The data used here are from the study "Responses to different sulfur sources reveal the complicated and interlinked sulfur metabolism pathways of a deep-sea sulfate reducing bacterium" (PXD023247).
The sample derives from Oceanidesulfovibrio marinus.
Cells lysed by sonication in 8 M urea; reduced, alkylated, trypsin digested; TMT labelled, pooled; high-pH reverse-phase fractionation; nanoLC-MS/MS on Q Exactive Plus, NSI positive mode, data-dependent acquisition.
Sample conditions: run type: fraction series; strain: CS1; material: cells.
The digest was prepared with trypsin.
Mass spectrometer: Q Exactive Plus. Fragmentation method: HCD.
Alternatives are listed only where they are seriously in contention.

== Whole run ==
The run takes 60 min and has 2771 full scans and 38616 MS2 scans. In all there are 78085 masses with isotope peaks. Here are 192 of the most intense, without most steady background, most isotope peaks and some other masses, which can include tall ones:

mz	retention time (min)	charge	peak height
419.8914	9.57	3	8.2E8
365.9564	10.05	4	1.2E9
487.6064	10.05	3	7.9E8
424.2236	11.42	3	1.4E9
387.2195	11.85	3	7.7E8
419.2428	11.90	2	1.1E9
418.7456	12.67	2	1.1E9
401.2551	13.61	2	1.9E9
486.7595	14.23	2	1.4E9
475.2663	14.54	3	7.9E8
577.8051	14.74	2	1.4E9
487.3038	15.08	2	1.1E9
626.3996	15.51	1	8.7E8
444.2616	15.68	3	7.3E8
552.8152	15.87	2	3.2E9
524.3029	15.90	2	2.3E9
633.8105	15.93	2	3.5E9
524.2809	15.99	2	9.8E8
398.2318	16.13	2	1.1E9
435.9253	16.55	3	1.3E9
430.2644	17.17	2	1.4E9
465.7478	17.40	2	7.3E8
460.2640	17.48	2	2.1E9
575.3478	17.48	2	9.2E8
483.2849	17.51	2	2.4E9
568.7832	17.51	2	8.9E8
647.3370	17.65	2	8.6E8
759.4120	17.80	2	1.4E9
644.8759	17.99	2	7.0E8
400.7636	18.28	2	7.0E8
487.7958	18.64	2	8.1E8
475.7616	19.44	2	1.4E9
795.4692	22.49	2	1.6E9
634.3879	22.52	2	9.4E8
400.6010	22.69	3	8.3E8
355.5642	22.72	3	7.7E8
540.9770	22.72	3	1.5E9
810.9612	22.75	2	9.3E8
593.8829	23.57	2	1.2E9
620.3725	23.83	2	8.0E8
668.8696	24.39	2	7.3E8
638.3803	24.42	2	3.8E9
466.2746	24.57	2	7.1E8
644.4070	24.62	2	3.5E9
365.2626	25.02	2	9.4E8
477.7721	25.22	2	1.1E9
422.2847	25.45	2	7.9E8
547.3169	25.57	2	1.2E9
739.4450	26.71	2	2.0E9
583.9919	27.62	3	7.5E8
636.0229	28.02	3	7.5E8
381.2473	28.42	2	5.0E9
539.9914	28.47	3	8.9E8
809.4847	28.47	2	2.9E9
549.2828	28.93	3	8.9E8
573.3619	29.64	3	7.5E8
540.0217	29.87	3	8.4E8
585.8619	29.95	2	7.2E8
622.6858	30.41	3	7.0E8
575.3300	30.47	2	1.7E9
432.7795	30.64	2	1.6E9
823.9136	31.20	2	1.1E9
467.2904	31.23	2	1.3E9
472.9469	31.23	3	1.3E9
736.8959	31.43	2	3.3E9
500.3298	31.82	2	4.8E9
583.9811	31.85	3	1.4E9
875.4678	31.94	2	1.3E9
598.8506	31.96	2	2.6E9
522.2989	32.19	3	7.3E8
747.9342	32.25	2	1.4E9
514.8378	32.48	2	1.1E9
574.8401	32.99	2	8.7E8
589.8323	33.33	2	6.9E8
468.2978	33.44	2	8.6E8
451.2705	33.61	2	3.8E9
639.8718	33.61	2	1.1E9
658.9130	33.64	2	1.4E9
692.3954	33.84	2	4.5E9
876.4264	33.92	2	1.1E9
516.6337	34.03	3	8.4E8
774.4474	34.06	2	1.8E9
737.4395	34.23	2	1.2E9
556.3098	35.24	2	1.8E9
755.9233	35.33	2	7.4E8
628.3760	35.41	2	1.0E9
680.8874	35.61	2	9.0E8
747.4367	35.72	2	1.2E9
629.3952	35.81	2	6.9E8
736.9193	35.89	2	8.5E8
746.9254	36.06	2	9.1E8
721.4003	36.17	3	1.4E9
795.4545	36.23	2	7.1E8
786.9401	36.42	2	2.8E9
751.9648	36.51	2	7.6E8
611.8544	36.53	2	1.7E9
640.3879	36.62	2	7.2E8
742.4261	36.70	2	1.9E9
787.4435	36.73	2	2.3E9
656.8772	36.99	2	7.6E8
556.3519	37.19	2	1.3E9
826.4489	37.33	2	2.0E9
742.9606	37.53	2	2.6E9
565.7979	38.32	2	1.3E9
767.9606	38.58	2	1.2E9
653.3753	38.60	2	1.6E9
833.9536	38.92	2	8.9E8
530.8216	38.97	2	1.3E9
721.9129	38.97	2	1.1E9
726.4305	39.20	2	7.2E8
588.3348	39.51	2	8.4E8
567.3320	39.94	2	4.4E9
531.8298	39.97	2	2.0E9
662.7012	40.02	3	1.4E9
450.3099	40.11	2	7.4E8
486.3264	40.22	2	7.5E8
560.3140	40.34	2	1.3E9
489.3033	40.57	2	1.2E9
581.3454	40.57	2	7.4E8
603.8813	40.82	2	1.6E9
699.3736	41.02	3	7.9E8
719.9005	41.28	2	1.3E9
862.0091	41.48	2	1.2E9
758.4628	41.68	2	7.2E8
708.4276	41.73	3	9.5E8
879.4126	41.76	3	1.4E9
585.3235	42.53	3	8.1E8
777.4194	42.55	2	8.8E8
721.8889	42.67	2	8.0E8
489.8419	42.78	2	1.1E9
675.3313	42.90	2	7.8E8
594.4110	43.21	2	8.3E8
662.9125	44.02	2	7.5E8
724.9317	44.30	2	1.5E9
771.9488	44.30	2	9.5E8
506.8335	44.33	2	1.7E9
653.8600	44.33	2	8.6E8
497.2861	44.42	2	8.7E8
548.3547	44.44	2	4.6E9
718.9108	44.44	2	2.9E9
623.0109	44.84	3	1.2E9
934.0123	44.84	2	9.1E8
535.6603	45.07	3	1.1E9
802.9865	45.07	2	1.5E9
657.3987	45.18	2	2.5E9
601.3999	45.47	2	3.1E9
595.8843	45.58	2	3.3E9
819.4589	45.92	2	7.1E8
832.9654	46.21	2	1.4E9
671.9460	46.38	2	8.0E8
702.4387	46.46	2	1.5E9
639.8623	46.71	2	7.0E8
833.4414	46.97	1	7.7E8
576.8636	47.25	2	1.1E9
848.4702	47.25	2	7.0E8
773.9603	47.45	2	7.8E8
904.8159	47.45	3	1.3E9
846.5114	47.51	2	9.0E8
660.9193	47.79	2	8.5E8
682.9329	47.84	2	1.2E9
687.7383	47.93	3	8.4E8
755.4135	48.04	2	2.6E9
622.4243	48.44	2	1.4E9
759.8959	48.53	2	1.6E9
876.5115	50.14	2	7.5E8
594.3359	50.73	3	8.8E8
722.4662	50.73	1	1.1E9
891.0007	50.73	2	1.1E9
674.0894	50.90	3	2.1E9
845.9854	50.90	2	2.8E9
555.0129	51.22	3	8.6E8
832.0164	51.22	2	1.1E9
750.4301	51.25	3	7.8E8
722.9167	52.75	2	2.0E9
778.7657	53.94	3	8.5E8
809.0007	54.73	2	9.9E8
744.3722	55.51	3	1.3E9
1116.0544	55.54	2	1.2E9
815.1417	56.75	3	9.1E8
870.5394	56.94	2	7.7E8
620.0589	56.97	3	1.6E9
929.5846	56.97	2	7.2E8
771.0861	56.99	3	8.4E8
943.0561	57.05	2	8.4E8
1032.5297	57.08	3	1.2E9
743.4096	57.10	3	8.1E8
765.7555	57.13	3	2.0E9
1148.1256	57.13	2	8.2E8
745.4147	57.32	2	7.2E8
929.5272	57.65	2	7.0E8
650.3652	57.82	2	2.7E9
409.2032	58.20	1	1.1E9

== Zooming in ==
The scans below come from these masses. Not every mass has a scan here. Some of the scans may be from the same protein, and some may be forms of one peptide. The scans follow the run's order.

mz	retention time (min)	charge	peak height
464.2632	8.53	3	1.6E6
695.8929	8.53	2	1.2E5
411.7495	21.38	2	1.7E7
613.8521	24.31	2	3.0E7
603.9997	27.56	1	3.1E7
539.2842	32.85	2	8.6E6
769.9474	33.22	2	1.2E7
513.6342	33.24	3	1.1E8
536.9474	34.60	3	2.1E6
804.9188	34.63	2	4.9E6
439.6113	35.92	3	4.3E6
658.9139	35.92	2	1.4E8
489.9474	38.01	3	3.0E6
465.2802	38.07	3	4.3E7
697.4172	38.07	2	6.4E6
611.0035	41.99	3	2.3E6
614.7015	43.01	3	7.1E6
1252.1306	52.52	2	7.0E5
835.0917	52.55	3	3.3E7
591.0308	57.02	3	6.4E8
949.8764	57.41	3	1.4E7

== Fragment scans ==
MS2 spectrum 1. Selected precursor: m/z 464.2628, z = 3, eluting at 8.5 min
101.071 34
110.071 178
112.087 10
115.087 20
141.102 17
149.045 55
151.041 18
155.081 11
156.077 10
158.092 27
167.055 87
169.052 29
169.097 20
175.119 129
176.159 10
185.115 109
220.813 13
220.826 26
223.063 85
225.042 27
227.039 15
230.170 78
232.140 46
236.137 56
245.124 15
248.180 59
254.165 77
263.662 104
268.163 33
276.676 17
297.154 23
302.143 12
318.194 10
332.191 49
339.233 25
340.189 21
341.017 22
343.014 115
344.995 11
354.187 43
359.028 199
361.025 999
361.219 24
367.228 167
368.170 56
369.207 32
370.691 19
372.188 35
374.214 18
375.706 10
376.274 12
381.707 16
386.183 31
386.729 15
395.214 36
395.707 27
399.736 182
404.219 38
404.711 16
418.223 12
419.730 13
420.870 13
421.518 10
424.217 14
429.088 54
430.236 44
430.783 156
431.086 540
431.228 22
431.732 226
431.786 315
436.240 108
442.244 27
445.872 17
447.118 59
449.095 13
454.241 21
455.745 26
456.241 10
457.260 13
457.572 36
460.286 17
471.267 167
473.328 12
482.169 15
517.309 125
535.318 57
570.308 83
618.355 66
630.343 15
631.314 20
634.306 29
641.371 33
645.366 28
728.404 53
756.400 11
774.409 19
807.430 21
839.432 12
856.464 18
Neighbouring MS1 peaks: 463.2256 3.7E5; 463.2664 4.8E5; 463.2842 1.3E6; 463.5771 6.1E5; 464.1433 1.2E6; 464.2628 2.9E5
Best hit: (+229.16)-HPAQSGLPAQR (confident)
From: corrinoid adenosyltransferase (DQK91_18305, A0A6P1ZF57)
Ion assignments: imm(Q) (101.07) | imm(H) (110.07) | imm(R-NH3) (112.09) | y1-NH3 (158.09) | y1 (175.12) | whole tag (230.17) | y4^2 (236.14) | b3^2 (268.16) | int. PAQ (297.15) | b4^2 (332.19) | a1 (339.23) | b1 (367.23) | y3 (374.21) | b5^2 (375.71) | b6-H2O^2 (395.21) | b6-NH3^2 (395.71) | b6^2 (404.22) | y8-H2O^2 (419.73) | y4-NH3 (454.24) | y4 (471.27) | b3-H2O (517.31) | b3 (535.32) | y6 (641.37) | b4-H2O (645.37) | y7 (728.40) | b6 (807.43) | y8-NH3 (839.43) | y8 (856.46)

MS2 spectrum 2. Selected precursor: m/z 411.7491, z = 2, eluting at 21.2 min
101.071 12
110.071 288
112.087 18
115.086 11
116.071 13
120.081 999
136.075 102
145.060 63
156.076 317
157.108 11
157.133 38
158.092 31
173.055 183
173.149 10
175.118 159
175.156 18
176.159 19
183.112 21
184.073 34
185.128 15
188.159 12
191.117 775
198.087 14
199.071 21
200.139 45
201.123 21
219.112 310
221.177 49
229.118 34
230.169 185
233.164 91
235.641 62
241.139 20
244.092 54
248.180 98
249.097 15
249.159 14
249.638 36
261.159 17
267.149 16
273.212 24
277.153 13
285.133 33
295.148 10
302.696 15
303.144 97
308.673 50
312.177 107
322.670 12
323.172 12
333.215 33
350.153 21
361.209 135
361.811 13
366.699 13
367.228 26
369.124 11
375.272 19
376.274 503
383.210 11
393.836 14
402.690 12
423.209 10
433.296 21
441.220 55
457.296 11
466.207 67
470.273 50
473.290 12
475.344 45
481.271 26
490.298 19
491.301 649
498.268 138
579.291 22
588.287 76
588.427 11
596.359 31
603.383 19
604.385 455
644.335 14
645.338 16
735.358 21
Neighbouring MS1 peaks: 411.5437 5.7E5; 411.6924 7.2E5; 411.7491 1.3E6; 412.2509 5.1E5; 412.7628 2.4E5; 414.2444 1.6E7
Best hit: none found

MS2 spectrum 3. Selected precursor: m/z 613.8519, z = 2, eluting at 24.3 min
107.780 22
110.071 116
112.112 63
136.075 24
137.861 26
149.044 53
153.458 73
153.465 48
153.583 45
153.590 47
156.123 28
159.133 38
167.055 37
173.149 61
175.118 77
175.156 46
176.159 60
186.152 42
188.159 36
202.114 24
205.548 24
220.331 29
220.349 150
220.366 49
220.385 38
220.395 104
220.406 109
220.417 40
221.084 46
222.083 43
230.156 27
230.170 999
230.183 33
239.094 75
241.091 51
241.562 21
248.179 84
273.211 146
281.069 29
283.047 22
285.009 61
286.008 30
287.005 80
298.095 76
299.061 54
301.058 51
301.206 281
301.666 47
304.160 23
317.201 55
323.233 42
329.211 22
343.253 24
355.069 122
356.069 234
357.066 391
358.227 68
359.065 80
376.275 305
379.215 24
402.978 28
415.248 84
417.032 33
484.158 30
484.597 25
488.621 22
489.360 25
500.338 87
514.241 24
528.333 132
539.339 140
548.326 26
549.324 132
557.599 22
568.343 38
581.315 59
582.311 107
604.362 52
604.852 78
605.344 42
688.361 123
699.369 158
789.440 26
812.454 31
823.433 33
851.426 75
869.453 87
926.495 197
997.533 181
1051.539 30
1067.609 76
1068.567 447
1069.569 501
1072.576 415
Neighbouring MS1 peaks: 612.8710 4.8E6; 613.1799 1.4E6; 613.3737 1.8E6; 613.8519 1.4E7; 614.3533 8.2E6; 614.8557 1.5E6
Best hit: (+229.16)-AGGLC(+57.02)YK(+229.16) (confident)
From: Altronate hydrolase (DQK91_19190, A0A6P1ZDA7)
Ion assignments: imm(Y) (136.08) | whole tag (230.17) | a1 (273.21) | b1 (301.21) | b2 (358.23) | y1 (376.28) | b3 (415.25) | a4 (500.34) | b4 (528.33) | y2 (539.34) | prec-H2O^2 (604.85) | prec-NH3^2 (605.34) | b5 (688.36) | y3 (699.37) | y4 (812.45) | a6 (823.43) | b6 (851.43) | y6 (926.50)

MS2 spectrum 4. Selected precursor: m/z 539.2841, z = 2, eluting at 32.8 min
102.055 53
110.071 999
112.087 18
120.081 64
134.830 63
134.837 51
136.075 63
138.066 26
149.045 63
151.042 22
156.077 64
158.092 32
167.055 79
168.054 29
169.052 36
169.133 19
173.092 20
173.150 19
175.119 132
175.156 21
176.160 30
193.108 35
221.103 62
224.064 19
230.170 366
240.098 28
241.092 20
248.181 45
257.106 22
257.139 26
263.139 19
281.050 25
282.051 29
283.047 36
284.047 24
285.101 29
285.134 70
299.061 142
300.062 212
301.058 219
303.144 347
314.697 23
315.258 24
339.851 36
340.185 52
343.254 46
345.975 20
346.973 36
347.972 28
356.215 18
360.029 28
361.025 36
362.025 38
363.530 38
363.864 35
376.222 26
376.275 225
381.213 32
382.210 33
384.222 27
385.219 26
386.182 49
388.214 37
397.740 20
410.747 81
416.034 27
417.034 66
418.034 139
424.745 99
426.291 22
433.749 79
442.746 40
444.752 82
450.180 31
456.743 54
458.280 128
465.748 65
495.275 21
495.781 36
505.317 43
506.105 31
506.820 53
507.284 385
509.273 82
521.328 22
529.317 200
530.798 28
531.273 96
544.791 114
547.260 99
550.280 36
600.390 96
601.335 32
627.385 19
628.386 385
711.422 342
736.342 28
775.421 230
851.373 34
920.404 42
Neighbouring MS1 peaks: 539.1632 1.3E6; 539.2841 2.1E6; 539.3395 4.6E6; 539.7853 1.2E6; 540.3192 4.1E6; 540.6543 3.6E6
Best hit: (+229.16)-IDAVM(+15.99)HF (confident)
From: UDP-glucose 4-epimerase (galE, A0ABX6NNA8)
Ion assignments: imm(H) (110.07) | imm(F) (120.08) | whole tag (230.17) | y2-H2O (285.13) | y2 (303.14) | a1 (315.26) | b1 (343.25) | y3-CH4SO (386.18) | y3 (450.18) | b6^2 (456.74) | b2 (458.28) | prec-CH4SO^2 (507.28) | b3 (529.32) | a4 (600.39) | b4 (628.39) | b5-CH4SO (711.42) | b5 (775.42)

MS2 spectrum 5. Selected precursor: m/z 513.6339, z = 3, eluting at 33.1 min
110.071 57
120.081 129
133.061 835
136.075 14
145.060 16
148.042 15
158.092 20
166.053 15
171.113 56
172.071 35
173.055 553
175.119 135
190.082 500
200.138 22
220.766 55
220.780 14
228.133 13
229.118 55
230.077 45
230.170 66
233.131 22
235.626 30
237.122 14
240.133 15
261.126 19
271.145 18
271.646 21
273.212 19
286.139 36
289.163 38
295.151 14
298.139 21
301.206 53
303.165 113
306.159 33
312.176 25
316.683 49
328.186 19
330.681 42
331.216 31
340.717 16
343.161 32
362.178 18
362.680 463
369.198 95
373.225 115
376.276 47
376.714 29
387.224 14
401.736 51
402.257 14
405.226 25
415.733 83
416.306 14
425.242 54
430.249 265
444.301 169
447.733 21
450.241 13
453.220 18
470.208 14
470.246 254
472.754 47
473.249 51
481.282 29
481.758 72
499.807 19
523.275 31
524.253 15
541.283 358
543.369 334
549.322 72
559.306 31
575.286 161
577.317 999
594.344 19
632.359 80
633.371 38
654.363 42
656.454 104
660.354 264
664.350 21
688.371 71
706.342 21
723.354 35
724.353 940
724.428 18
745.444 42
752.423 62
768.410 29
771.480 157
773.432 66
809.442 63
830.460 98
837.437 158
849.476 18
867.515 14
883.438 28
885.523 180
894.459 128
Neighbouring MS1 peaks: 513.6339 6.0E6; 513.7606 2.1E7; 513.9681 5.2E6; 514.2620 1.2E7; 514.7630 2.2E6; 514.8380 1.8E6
Best hit: (+229.16)-TIVLDNLATGHR (confident)
From: UDP-glucose 4-epimerase (galE, A0ABX6NNA8)
Ion assignments: imm(H) (110.07) | y1-NH3 (158.09) | y1 (175.12) | whole tag (230.17) | y4^2 (235.63) | y5^2 (271.15) | y2-NH3 (295.15) | y2 (312.18) | int. VLD (328.19) | b1 (331.22) | int. LDN (343.16) | y3 (369.20) | a2 (416.31) | b2 (444.30) | y4-NH3 (453.22) | y4 (470.25) | y5-H2O (523.28) | y5-NH3 (524.25) | y5 (541.28) | b3 (543.37) | y6 (654.36) | b4 (656.45) | y7 (768.41) | b5 (771.48) | b6-H2O (867.52) | y8 (883.44) | b6 (885.52)
Looks chimeric with: (+229.16)-ETDIPPLHMVR (3+, m/z 512.95): y3 (405.23) | b3 (575.29) | b4 (688.37) | y6 (752.42) | y7 (849.48)

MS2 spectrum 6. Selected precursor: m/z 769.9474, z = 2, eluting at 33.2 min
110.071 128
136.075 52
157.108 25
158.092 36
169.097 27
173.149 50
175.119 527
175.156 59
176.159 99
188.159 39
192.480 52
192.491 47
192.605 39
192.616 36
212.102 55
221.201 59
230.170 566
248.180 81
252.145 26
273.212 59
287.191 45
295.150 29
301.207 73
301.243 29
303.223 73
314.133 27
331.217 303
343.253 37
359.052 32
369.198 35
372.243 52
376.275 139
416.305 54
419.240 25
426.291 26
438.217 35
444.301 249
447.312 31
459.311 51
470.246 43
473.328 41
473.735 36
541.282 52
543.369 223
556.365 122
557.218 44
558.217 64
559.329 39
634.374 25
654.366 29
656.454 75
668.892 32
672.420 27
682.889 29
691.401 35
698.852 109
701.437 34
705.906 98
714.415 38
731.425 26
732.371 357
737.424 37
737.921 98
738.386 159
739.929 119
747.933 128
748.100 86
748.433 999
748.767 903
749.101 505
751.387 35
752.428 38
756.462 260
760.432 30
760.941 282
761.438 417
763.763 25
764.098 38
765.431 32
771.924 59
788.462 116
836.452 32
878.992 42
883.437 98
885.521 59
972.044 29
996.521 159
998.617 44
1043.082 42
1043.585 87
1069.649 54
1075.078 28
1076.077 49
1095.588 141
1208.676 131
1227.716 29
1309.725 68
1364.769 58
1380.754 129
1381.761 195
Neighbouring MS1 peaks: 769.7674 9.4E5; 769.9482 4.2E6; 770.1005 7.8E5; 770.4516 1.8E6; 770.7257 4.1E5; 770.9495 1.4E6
The same neutral mass as scan 5, at another charge and at about the same time. Recurring here: scan 5's b4, b6, y1, y3, y4, y5, y6 and y8.
Best hit: (+229.16)-TIVLDNLATGHR (confident)
From: UDP-glucose 4-epimerase (galE, A0ABX6NNA8)
Ion assignments: imm(H) (110.07) | y1-H2O (157.11) | y1-NH3 (158.09) | y1 (175.12) | whole tag (230.17) | y2-NH3 (295.15) | a1 (303.22) | b1 (331.22) | y3 (369.20) | a2 (416.31) | b2-H2O (426.29) | b2 (444.30) | y4 (470.25) | y5 (541.28) | b3 (543.37) | y6 (654.37) | b4 (656.45) | b11^2 (682.89) | y7-NH3 (751.39) | prec-H2O^2 (760.94) | prec-NH3^2 (761.44) | y8 (883.44) | b6 (885.52) | y9 (996.52) | b8 (1069.65) | y10 (1095.59) | y11 (1208.68) | b10 (1227.72) | b11 (1364.77)

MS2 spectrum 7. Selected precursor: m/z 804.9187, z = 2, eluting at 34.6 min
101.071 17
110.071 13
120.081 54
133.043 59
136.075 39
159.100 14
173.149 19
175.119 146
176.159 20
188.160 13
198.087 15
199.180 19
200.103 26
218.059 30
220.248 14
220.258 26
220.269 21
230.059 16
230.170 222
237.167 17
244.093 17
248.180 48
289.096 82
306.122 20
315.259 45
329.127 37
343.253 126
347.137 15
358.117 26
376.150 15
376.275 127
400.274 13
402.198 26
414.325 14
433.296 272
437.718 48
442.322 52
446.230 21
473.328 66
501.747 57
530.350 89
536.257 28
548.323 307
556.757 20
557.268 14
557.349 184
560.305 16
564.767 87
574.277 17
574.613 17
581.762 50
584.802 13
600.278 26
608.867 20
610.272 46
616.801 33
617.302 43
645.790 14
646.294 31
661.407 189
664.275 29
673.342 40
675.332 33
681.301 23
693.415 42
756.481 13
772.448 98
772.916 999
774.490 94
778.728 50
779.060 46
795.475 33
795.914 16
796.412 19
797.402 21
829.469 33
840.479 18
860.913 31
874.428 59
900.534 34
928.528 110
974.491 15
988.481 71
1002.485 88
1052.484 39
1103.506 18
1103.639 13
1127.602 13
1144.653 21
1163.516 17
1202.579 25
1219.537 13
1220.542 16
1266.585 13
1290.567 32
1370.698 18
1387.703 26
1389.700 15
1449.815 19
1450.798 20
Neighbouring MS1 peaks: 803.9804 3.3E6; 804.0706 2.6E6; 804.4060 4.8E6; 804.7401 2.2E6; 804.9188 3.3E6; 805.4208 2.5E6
Best hit: (+229.16)-LVDSQGVPFM(+15.99)DR (confident)
From: L-aspartate oxidase (nadB, A0ABX6NBU5)
Ion assignments: imm(Q) (101.07) | imm(F) (120.08) | y1 (175.12) | whole tag (230.17) | a1 (315.26) | b1 (343.25) | a2 (414.33) | b2 (442.32) | b3 (557.35) | y5-CH4SO (617.30) | y5-NH3 (664.28) | y5 (681.30) | prec-CH4SO^2 (772.92) | prec-H2O^2 (795.91) | prec-H2O^2 M+1 (796.41) | a7 (900.53) | b7 (928.53) | y9-CH4SO (988.48) | y9 (1052.48) | y10-CH4SO (1103.51) | y11-CH4SO (1202.58) | y11 (1266.59)

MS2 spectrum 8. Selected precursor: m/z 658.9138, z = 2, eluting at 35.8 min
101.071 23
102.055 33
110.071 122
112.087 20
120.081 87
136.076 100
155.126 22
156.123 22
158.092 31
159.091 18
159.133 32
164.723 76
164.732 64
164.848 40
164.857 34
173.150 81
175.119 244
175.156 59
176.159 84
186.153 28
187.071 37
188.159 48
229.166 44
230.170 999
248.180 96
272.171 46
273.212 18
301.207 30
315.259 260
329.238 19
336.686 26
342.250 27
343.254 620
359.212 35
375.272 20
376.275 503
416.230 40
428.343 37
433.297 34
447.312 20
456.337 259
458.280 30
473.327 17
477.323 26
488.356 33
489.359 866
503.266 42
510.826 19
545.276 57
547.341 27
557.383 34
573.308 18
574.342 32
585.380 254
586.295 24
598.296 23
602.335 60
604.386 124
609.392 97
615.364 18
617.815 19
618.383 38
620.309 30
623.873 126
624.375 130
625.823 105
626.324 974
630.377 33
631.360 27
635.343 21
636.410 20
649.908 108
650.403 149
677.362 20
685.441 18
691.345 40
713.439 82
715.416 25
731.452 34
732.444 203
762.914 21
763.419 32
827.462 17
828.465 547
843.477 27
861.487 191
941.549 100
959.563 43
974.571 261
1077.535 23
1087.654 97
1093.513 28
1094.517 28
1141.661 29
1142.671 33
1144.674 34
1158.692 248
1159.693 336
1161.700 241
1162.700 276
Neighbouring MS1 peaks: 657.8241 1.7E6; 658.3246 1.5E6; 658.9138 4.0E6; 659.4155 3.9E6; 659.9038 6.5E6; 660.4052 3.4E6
Best hit: (+229.16)-LLEQDIK(+229.16) (confident)
From: L-aspartate oxidase (nadB, A0ABX6NBU5)
Ion assignments: imm(Q) (101.07) | imm(E) (102.06) | whole tag (230.17) | a1 (315.26) | b1 (343.25) | y1 (376.28) | a2 (428.34) | b2 (456.34) | y2 (489.36) | a3 (557.38) | b3 (585.38) | y3 (604.39) | prec-H2O^2 (649.91) | prec-NH3^2 (650.40) | a4 (685.44) | b4 (713.44) | y4-NH3 (715.42) | y4 (732.44) | b5 (828.47) | y5-H2O (843.48) | y5 (861.49) | b6 (941.55) | y6 (974.57)

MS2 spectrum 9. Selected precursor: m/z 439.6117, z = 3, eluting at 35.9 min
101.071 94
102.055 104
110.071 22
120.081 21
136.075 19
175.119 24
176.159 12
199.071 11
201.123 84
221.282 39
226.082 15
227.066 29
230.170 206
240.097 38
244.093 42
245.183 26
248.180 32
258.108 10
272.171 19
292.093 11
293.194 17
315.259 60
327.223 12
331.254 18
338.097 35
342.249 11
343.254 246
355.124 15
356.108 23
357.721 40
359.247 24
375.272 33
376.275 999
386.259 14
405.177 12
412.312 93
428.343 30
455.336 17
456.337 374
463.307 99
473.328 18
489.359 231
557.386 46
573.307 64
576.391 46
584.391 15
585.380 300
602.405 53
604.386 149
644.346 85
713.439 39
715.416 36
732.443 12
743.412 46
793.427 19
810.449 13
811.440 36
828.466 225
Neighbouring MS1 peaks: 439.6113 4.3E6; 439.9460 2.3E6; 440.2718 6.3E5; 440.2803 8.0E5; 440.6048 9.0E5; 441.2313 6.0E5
Same neutral mass as scan 8, at another charge and at about the same time. Shared peaks include scan 8's b2, b3, b4, b5, y1, y2, y3 and y4.
Best hit: (+229.16)-LLEQDIK(+229.16) (confident)
From: L-aspartate oxidase (nadB, A0ABX6NBU5)
Ion assignments: imm(Q) (101.07) | imm(E) (102.06) | whole tag (230.17) | int. EQ-H2O (240.10) | int. QD (244.09) | y2^2 (245.18) | int. EQ (258.11) | a1 (315.26) | b1 (343.25) | y4-H2O^2 (357.72) | y1-NH3 (359.25) | y1 (376.28) | a2 (428.34) | b2 (456.34) | y2 (489.36) | a3 (557.39) | b3 (585.38) | y3 (604.39) | b4 (713.44) | y4-NH3 (715.42) | y4 (732.44) | b5-H2O (810.45) | b5-NH3 (811.44) | b5 (828.47)

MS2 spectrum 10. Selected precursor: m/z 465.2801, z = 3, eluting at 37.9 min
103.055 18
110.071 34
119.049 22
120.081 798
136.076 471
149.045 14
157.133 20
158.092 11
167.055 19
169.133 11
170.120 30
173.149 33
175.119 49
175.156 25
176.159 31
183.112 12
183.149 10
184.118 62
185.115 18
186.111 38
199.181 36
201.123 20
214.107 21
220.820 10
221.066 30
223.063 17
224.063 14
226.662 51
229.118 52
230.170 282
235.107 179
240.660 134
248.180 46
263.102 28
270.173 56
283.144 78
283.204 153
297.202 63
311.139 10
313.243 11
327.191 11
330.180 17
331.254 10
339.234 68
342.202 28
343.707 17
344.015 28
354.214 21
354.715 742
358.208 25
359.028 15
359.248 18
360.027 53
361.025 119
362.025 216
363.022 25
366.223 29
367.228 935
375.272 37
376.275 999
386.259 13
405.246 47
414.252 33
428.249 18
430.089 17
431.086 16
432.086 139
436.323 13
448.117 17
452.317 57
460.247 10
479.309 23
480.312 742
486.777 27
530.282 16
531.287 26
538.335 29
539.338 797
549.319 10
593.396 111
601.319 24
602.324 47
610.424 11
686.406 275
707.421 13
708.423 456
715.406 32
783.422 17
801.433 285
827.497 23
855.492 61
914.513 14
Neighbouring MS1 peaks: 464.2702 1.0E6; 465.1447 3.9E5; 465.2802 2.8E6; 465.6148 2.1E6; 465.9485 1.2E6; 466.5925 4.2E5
Best hit: (+229.16)-HLLDFYK(+229.16) (confident)
From: L-aspartate oxidase (nadB, A0ABX6NBU5)
Ion assignments: imm(H) (110.07) | imm(F) (120.08) | imm(Y) (136.08) | b1^2 (184.12) | int. LD-CO (201.12) | int. LD (229.12) | whole tag (230.17) | int. DF-CO (235.11) | b2^2 (240.66) | int. DF (263.10) | y2^2 (270.17) | int. FY-CO (283.14) | b3^2 (297.20) | int. FY (311.14) | a1 (339.23) | int. LLD (342.20) | y3^2 (343.71) | b4^2 (354.72) | y1-NH3 (359.25) | b1 (367.23) | y1 (376.28) | b5^2 (428.25) | a2 (452.32) | b2 (480.31) | y2 (539.34) | b3 (593.40) | y3 (686.41) | b4 (708.42) | y4-H2O (783.42) | y4 (801.43) | a5 (827.50) | b5 (855.49) | y5 (914.51)

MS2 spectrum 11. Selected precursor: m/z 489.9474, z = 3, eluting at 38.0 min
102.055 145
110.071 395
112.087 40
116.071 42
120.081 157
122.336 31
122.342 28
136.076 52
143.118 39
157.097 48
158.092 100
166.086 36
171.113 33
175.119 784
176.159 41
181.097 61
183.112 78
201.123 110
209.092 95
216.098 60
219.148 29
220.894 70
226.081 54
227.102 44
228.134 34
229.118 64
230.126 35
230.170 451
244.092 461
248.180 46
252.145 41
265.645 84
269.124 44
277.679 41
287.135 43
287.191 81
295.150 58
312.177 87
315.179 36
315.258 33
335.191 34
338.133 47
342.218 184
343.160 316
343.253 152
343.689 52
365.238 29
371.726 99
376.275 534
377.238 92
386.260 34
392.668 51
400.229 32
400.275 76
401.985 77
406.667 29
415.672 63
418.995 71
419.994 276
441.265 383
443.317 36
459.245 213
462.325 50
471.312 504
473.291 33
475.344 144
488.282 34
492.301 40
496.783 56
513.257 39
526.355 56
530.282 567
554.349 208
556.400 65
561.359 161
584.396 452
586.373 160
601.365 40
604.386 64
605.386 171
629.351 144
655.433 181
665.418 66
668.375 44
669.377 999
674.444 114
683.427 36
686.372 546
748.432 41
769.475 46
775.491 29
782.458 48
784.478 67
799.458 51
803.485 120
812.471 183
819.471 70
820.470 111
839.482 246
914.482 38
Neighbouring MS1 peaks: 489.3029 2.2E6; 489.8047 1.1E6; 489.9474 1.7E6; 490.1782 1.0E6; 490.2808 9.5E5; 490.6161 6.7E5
Best hit: (+229.16)-GPGLDLGVAFHR (confident)
From: Uncharacterized protein (DQK91_16835, A0A6P1ZGS8)
Ion assignments: imm(H) (110.07) | imm(R-NH3) (112.09) | imm(F) (120.08) | int. GL-CO (143.12) | int. GV (157.10) | y1-NH3 (158.09) | int. GL (171.11) | y1 (175.12) | int. LD-CO (201.12) | int. GVA (228.13) | int. LD (229.12) | y3^2 (230.13) | whole tag (230.17) | y4^2 (265.65) | b1 (287.19) | y2-NH3 (295.15) | y2 (312.18) | y5^2 (315.18) | y6^2 (343.69) | y7^2 (400.23) | b3 (441.27) | y3 (459.25) | y4-NH3 (513.26) | a4 (526.36) | y4 (530.28) | b4 (554.35) | y5 (629.35) | b5 (669.38) | y6 (686.37) | b6 (782.46) | y7 (799.46) | b7 (839.48) | y8 (914.48)

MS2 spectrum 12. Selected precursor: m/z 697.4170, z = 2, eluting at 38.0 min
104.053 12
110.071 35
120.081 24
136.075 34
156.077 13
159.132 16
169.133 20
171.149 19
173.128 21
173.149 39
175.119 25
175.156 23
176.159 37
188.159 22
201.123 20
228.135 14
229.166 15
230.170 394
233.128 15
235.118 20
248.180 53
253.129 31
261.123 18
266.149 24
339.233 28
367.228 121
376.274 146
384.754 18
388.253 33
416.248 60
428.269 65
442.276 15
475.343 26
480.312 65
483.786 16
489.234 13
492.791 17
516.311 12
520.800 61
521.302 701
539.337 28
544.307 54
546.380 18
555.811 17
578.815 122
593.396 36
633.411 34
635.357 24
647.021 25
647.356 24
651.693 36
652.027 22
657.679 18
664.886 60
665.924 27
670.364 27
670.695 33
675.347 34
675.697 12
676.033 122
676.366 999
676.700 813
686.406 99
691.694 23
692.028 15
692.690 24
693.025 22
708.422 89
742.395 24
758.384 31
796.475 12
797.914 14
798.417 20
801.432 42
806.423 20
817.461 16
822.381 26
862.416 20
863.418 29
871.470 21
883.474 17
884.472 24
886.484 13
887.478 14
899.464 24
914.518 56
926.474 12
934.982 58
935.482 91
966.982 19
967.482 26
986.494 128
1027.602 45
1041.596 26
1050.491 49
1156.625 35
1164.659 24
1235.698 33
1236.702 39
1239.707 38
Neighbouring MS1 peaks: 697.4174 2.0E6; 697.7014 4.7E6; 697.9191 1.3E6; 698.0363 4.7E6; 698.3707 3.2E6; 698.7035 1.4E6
The same neutral mass as scan 10, in a different charge state and at about the same time. The peaks in common include that scan's b2, b3, b4, y1, y2, y3, y4 and y5.
Best hit: (+229.16)-HLLDFYK(+229.16) (fairly confident)
From: L-aspartate oxidase (nadB, A0ABX6NBU5)
Ion assignments: imm(H) (110.07) | imm(F) (120.08) | imm(Y) (136.08) | whole tag (230.17) | a1 (339.23) | b1 (367.23) | y1 (376.27) | b2 (480.31) | y2 (539.34) | b3 (593.40) | y3 (686.41) | b4 (708.42) | y4 (801.43) | y5 (914.52) | y6 (1027.60)

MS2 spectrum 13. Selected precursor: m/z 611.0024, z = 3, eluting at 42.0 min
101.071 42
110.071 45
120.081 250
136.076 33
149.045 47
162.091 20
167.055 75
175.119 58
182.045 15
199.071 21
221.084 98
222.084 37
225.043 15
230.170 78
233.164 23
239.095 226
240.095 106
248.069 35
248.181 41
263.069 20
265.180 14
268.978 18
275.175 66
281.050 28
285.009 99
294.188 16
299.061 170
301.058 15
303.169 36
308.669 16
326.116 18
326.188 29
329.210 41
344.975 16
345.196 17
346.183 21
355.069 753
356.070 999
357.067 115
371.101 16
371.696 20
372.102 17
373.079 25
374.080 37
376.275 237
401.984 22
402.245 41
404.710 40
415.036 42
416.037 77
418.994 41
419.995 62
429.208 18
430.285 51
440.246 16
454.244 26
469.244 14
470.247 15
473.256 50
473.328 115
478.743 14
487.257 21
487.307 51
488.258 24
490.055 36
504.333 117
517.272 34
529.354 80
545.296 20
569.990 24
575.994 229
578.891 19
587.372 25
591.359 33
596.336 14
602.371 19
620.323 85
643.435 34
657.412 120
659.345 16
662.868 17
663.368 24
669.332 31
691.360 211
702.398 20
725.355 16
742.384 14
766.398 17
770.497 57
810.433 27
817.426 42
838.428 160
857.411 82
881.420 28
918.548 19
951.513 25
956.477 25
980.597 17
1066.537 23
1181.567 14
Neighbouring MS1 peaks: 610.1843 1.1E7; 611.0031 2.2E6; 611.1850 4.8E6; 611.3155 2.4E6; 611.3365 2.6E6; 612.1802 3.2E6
Best hit: no peptide assigned
Part of the spectrum fits: (+229.16)-DQFAFLDDM(+15.99)QK(+229.16) (3+, m/z 611.32): y1 (376.28) | b2 (473.26) | y2 (504.33) | b3 (620.32) | b4 (691.36) | y4 (766.40) | b5 (838.43) | y5 (881.42) | b6 (951.51) | b7 (1066.54) | b8 (1181.57)

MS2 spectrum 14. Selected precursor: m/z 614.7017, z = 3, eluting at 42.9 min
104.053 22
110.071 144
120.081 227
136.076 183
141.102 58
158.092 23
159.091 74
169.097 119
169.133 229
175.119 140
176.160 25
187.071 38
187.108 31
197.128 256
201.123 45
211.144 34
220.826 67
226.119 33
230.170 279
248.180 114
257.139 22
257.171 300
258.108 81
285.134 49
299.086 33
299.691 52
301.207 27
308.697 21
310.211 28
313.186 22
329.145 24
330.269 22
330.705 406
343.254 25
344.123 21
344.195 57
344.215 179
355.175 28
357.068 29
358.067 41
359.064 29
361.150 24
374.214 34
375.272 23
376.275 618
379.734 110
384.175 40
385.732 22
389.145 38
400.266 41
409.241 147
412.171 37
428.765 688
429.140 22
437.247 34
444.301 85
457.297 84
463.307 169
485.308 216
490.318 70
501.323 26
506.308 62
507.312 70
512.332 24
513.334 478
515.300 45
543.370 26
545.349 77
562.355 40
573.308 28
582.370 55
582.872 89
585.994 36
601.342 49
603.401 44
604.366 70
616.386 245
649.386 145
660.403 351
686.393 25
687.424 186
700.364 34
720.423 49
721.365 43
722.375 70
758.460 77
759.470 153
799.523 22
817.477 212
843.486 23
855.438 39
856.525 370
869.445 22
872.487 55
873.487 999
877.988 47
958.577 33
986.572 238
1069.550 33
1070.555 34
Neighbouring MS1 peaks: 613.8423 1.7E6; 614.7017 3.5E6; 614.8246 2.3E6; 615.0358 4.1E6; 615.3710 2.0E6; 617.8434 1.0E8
Best hit: (+229.16)-TITAAADIPVFHK(+229.16) (confident)
From: Altronate hydrolase (DQK91_19190, A0A6P1ZDA7)
Ion assignments: imm(H) (110.07) | imm(F) (120.08) | int. PV-CO (169.13) | int. AD (187.07) | int. PV (197.13) | int. IP (211.14) | whole tag (230.17) | int. FH-CO (257.14) | y2^2 (257.17) | int. AAD (258.11) | int. FH (285.13) | int. IPV (310.21) | int. AAAD (329.15) | y3^2 (330.71) | int. PVF (344.20) | y1 (376.28) | y5^2 (428.77) | b2 (444.30) | y6^2 (485.31) | y2 (513.33) | b3 (545.35) | b4 (616.39) | y3 (660.40) | b5 (687.42) | b6 (758.46) | y4 (759.47) | y5 (856.53) | b7 (873.49) | a8 (958.58) | b8 (986.57)

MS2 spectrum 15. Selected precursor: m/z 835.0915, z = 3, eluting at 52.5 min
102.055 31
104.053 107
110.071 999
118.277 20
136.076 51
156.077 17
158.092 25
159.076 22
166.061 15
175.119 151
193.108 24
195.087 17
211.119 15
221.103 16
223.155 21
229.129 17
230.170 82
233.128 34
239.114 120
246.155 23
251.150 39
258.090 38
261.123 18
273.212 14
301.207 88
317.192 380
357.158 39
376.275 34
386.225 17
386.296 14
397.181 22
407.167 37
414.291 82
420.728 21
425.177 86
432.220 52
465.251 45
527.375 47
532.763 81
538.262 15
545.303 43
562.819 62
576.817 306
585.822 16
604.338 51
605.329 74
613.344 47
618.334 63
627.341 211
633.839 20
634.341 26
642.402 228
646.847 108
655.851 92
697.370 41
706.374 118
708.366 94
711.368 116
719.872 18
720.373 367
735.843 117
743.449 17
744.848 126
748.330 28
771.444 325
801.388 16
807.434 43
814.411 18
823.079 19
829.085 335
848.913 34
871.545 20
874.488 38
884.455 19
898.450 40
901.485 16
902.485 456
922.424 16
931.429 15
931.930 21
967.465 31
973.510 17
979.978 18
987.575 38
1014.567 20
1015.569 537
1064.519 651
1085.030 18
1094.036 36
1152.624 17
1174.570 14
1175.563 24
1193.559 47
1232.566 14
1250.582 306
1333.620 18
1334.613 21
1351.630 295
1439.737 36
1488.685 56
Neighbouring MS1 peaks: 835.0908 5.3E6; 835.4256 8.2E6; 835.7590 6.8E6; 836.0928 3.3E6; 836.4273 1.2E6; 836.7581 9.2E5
Best hit: (+229.16)-AILDEMLHTGEPC(+57.02)VYLDAAR (confident)
From: L-aspartate oxidase (nadB, A0ABX6NBU5)
Ion assignments: imm(E) (102.06) | imm(M) (104.05) | imm(H) (110.07) | imm(Y) (136.08) | y1-NH3 (158.09) | int. TG (159.08) | y1 (175.12) | int. HT-CO (211.12) | int. HT-H2O (221.10) | int. LH-CO (223.16) | y2-NH3 (229.13) | whole tag (230.17) | int. HT (239.11) | y2 (246.16) | int. LH (251.15) | int. PC(+57.02) (258.09) | a1 (273.21) | b1 (301.21) | y3 (317.19) | int. PC(+57.02)V (357.16) | a2 (386.30) | b2 (414.29) | int. HTGE (425.18) | y4 (432.22) | b3 (527.38) | y9^2 (532.76) | y5 (545.30) | b8^2 (576.82) | b9-H2O^2 (618.33) | b9^2 (627.34) | b4 (642.40) | b10-H2O^2 (646.85) | b10^2 (655.85) | y6 (708.37) | b11-H2O^2 (711.37) | b11^2 (720.37) | y13-H2O^2 (735.84) | a5 (743.45) | y13^2 (744.85) | int. PC(+57.02)VYLD (748.33) | b5 (771.44) | y14^2 (801.39) | y7 (807.43) | prec-H2O^3 (829.09) | b13^2 (848.91) | a6 (874.49) | b14^2 (898.45) | b6 (902.49) | y16-H2O^2 (922.42) | y16^2 (931.43) | y16^2 M+1 (931.93) | y8 (967.47) | b15^2 (979.98) | a7 (987.58) | b7 (1015.57) | y9 (1064.52) | b17-H2O^2 (1085.03) | b17^2 (1094.04) | b8 (1152.62) | y10 (1193.56) | y11-H2O (1232.57) | y11 (1250.58) | y12-H2O (1333.62) | y12-NH3 (1334.61) | y12 (1351.63) | b11 (1439.74) | y13 (1488.69)

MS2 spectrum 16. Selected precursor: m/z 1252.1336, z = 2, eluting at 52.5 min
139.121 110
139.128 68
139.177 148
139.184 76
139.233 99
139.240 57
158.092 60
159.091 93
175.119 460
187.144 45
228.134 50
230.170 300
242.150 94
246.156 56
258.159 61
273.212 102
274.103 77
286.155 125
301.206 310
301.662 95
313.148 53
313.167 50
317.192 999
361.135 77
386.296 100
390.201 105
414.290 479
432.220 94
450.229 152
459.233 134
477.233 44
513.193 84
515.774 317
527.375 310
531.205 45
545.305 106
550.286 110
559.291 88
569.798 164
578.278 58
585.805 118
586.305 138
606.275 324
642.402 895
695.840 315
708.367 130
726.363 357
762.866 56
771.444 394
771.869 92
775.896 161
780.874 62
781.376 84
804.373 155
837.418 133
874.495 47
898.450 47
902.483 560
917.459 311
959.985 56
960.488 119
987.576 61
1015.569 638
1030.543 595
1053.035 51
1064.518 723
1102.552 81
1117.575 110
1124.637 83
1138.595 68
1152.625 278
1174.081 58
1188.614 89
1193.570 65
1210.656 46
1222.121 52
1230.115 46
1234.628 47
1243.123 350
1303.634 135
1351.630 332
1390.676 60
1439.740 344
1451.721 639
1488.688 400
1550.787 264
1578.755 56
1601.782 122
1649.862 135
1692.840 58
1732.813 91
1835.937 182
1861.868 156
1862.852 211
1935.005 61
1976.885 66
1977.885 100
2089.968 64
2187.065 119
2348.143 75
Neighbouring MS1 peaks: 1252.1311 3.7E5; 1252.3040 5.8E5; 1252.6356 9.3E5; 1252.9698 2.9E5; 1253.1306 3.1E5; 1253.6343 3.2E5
Same neutral mass as scan 15, at another charge and at about the same time. Shared peaks include scan 15's y3, y4, y5, y6, y9, y10, y12 and y13.
Best hit: (+229.16)-AILDEMLHTGEPC(+57.02)VYLDAAR (confident)
From: L-aspartate oxidase (nadB, A0ABX6NBU5)
Ion assignments: y1-NH3 (158.09) | y1 (175.12) | whole tag (230.17) | y2 (246.16) | a1 (273.21) | b1 (301.21) | y3 (317.19) | a2 (386.30) | b2 (414.29) | y4 (432.22) | b3 (527.38) | y5 (545.31) | b4 (642.40) | y6 (708.37) | b5 (771.44) | a6 (874.50) | b14^2 (898.45) | b6 (902.48) | a7 (987.58) | b7 (1015.57) | y9 (1064.52) | a8 (1124.64) | b8 (1152.63) | y10 (1193.57) | prec-H2O^2 (1243.12) | y12 (1351.63) | b11 (1439.74) | y13 (1488.69) | y14 (1601.78) | y15 (1732.81) | y16 (1861.87) | y17 (1976.89) | y17 M+1 (1977.89) | y18 (2089.97) | b17 (2187.07)

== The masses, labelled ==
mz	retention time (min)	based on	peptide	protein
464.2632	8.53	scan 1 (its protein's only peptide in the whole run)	(+229.16)-HPAQSGLPAQR	corrinoid adenosyltransferase (A0A6P1ZF57) (rests on one peptide)
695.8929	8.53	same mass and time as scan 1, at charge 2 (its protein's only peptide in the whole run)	(+229.16)-HPAQSGLPAQR	corrinoid adenosyltransferase (A0A6P1ZF57) (rests on one peptide)
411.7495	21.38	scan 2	unknown	-
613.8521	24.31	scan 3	(+229.16)-AGGLC(+57.02)YK(+229.16)	Altronate hydrolase (A0A6P1ZDA7)
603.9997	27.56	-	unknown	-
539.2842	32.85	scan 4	(+229.16)-IDAVM(+15.99)HF	galE
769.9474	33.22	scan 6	(+229.16)-TIVLDNLATGHR	galE
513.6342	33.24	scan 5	(+229.16)-TIVLDNLATGHR	galE
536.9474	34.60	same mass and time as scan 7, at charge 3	(+229.16)-LVDSQGVPFM(+15.99)DR	nadB
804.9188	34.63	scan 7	(+229.16)-LVDSQGVPFM(+15.99)DR	nadB
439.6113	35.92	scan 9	(+229.16)-LLEQDIK(+229.16)	nadB
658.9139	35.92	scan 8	(+229.16)-LLEQDIK(+229.16)	nadB
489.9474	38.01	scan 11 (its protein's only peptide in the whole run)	(+229.16)-GPGLDLGVAFHR	Uncharacterized protein (A0A6P1ZGS8) (rests on one peptide)
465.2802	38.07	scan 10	(+229.16)-HLLDFYK(+229.16)	nadB
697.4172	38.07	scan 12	(+229.16)-HLLDFYK(+229.16)	nadB
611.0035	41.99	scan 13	unknown	-
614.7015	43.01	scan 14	(+229.16)-TITAAADIPVFHK(+229.16)	Altronate hydrolase (A0A6P1ZDA7)
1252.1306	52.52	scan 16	(+229.16)-AILDEMLHTGEPC(+57.02)VYLDAAR	nadB
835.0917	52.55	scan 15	(+229.16)-AILDEMLHTGEPC(+57.02)VYLDAAR	nadB
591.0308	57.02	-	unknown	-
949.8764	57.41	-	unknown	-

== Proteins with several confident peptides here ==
- Scans 3 and 14: 2 peptides of Altronate hydrolase (DQK91_19190, A0A6P1ZDA7). These scans cover residues 32-44 and 52-58 of its 92 residues.
- Scans 4, 5 and 6: 2 peptides of UDP-glucose 4-epimerase (galE, A0ABX6NNA8). These scans cover residues 31-42 and 70-76 of its 329 residues.
- Scans 7, 8, 9, 10, 12, 15 and 16: 4 peptides of L-aspartate oxidase (nadB, A0ABX6NBU5). These scans cover residues 65-71, 276-287, 303-322 and 488-494 of its 534 residues.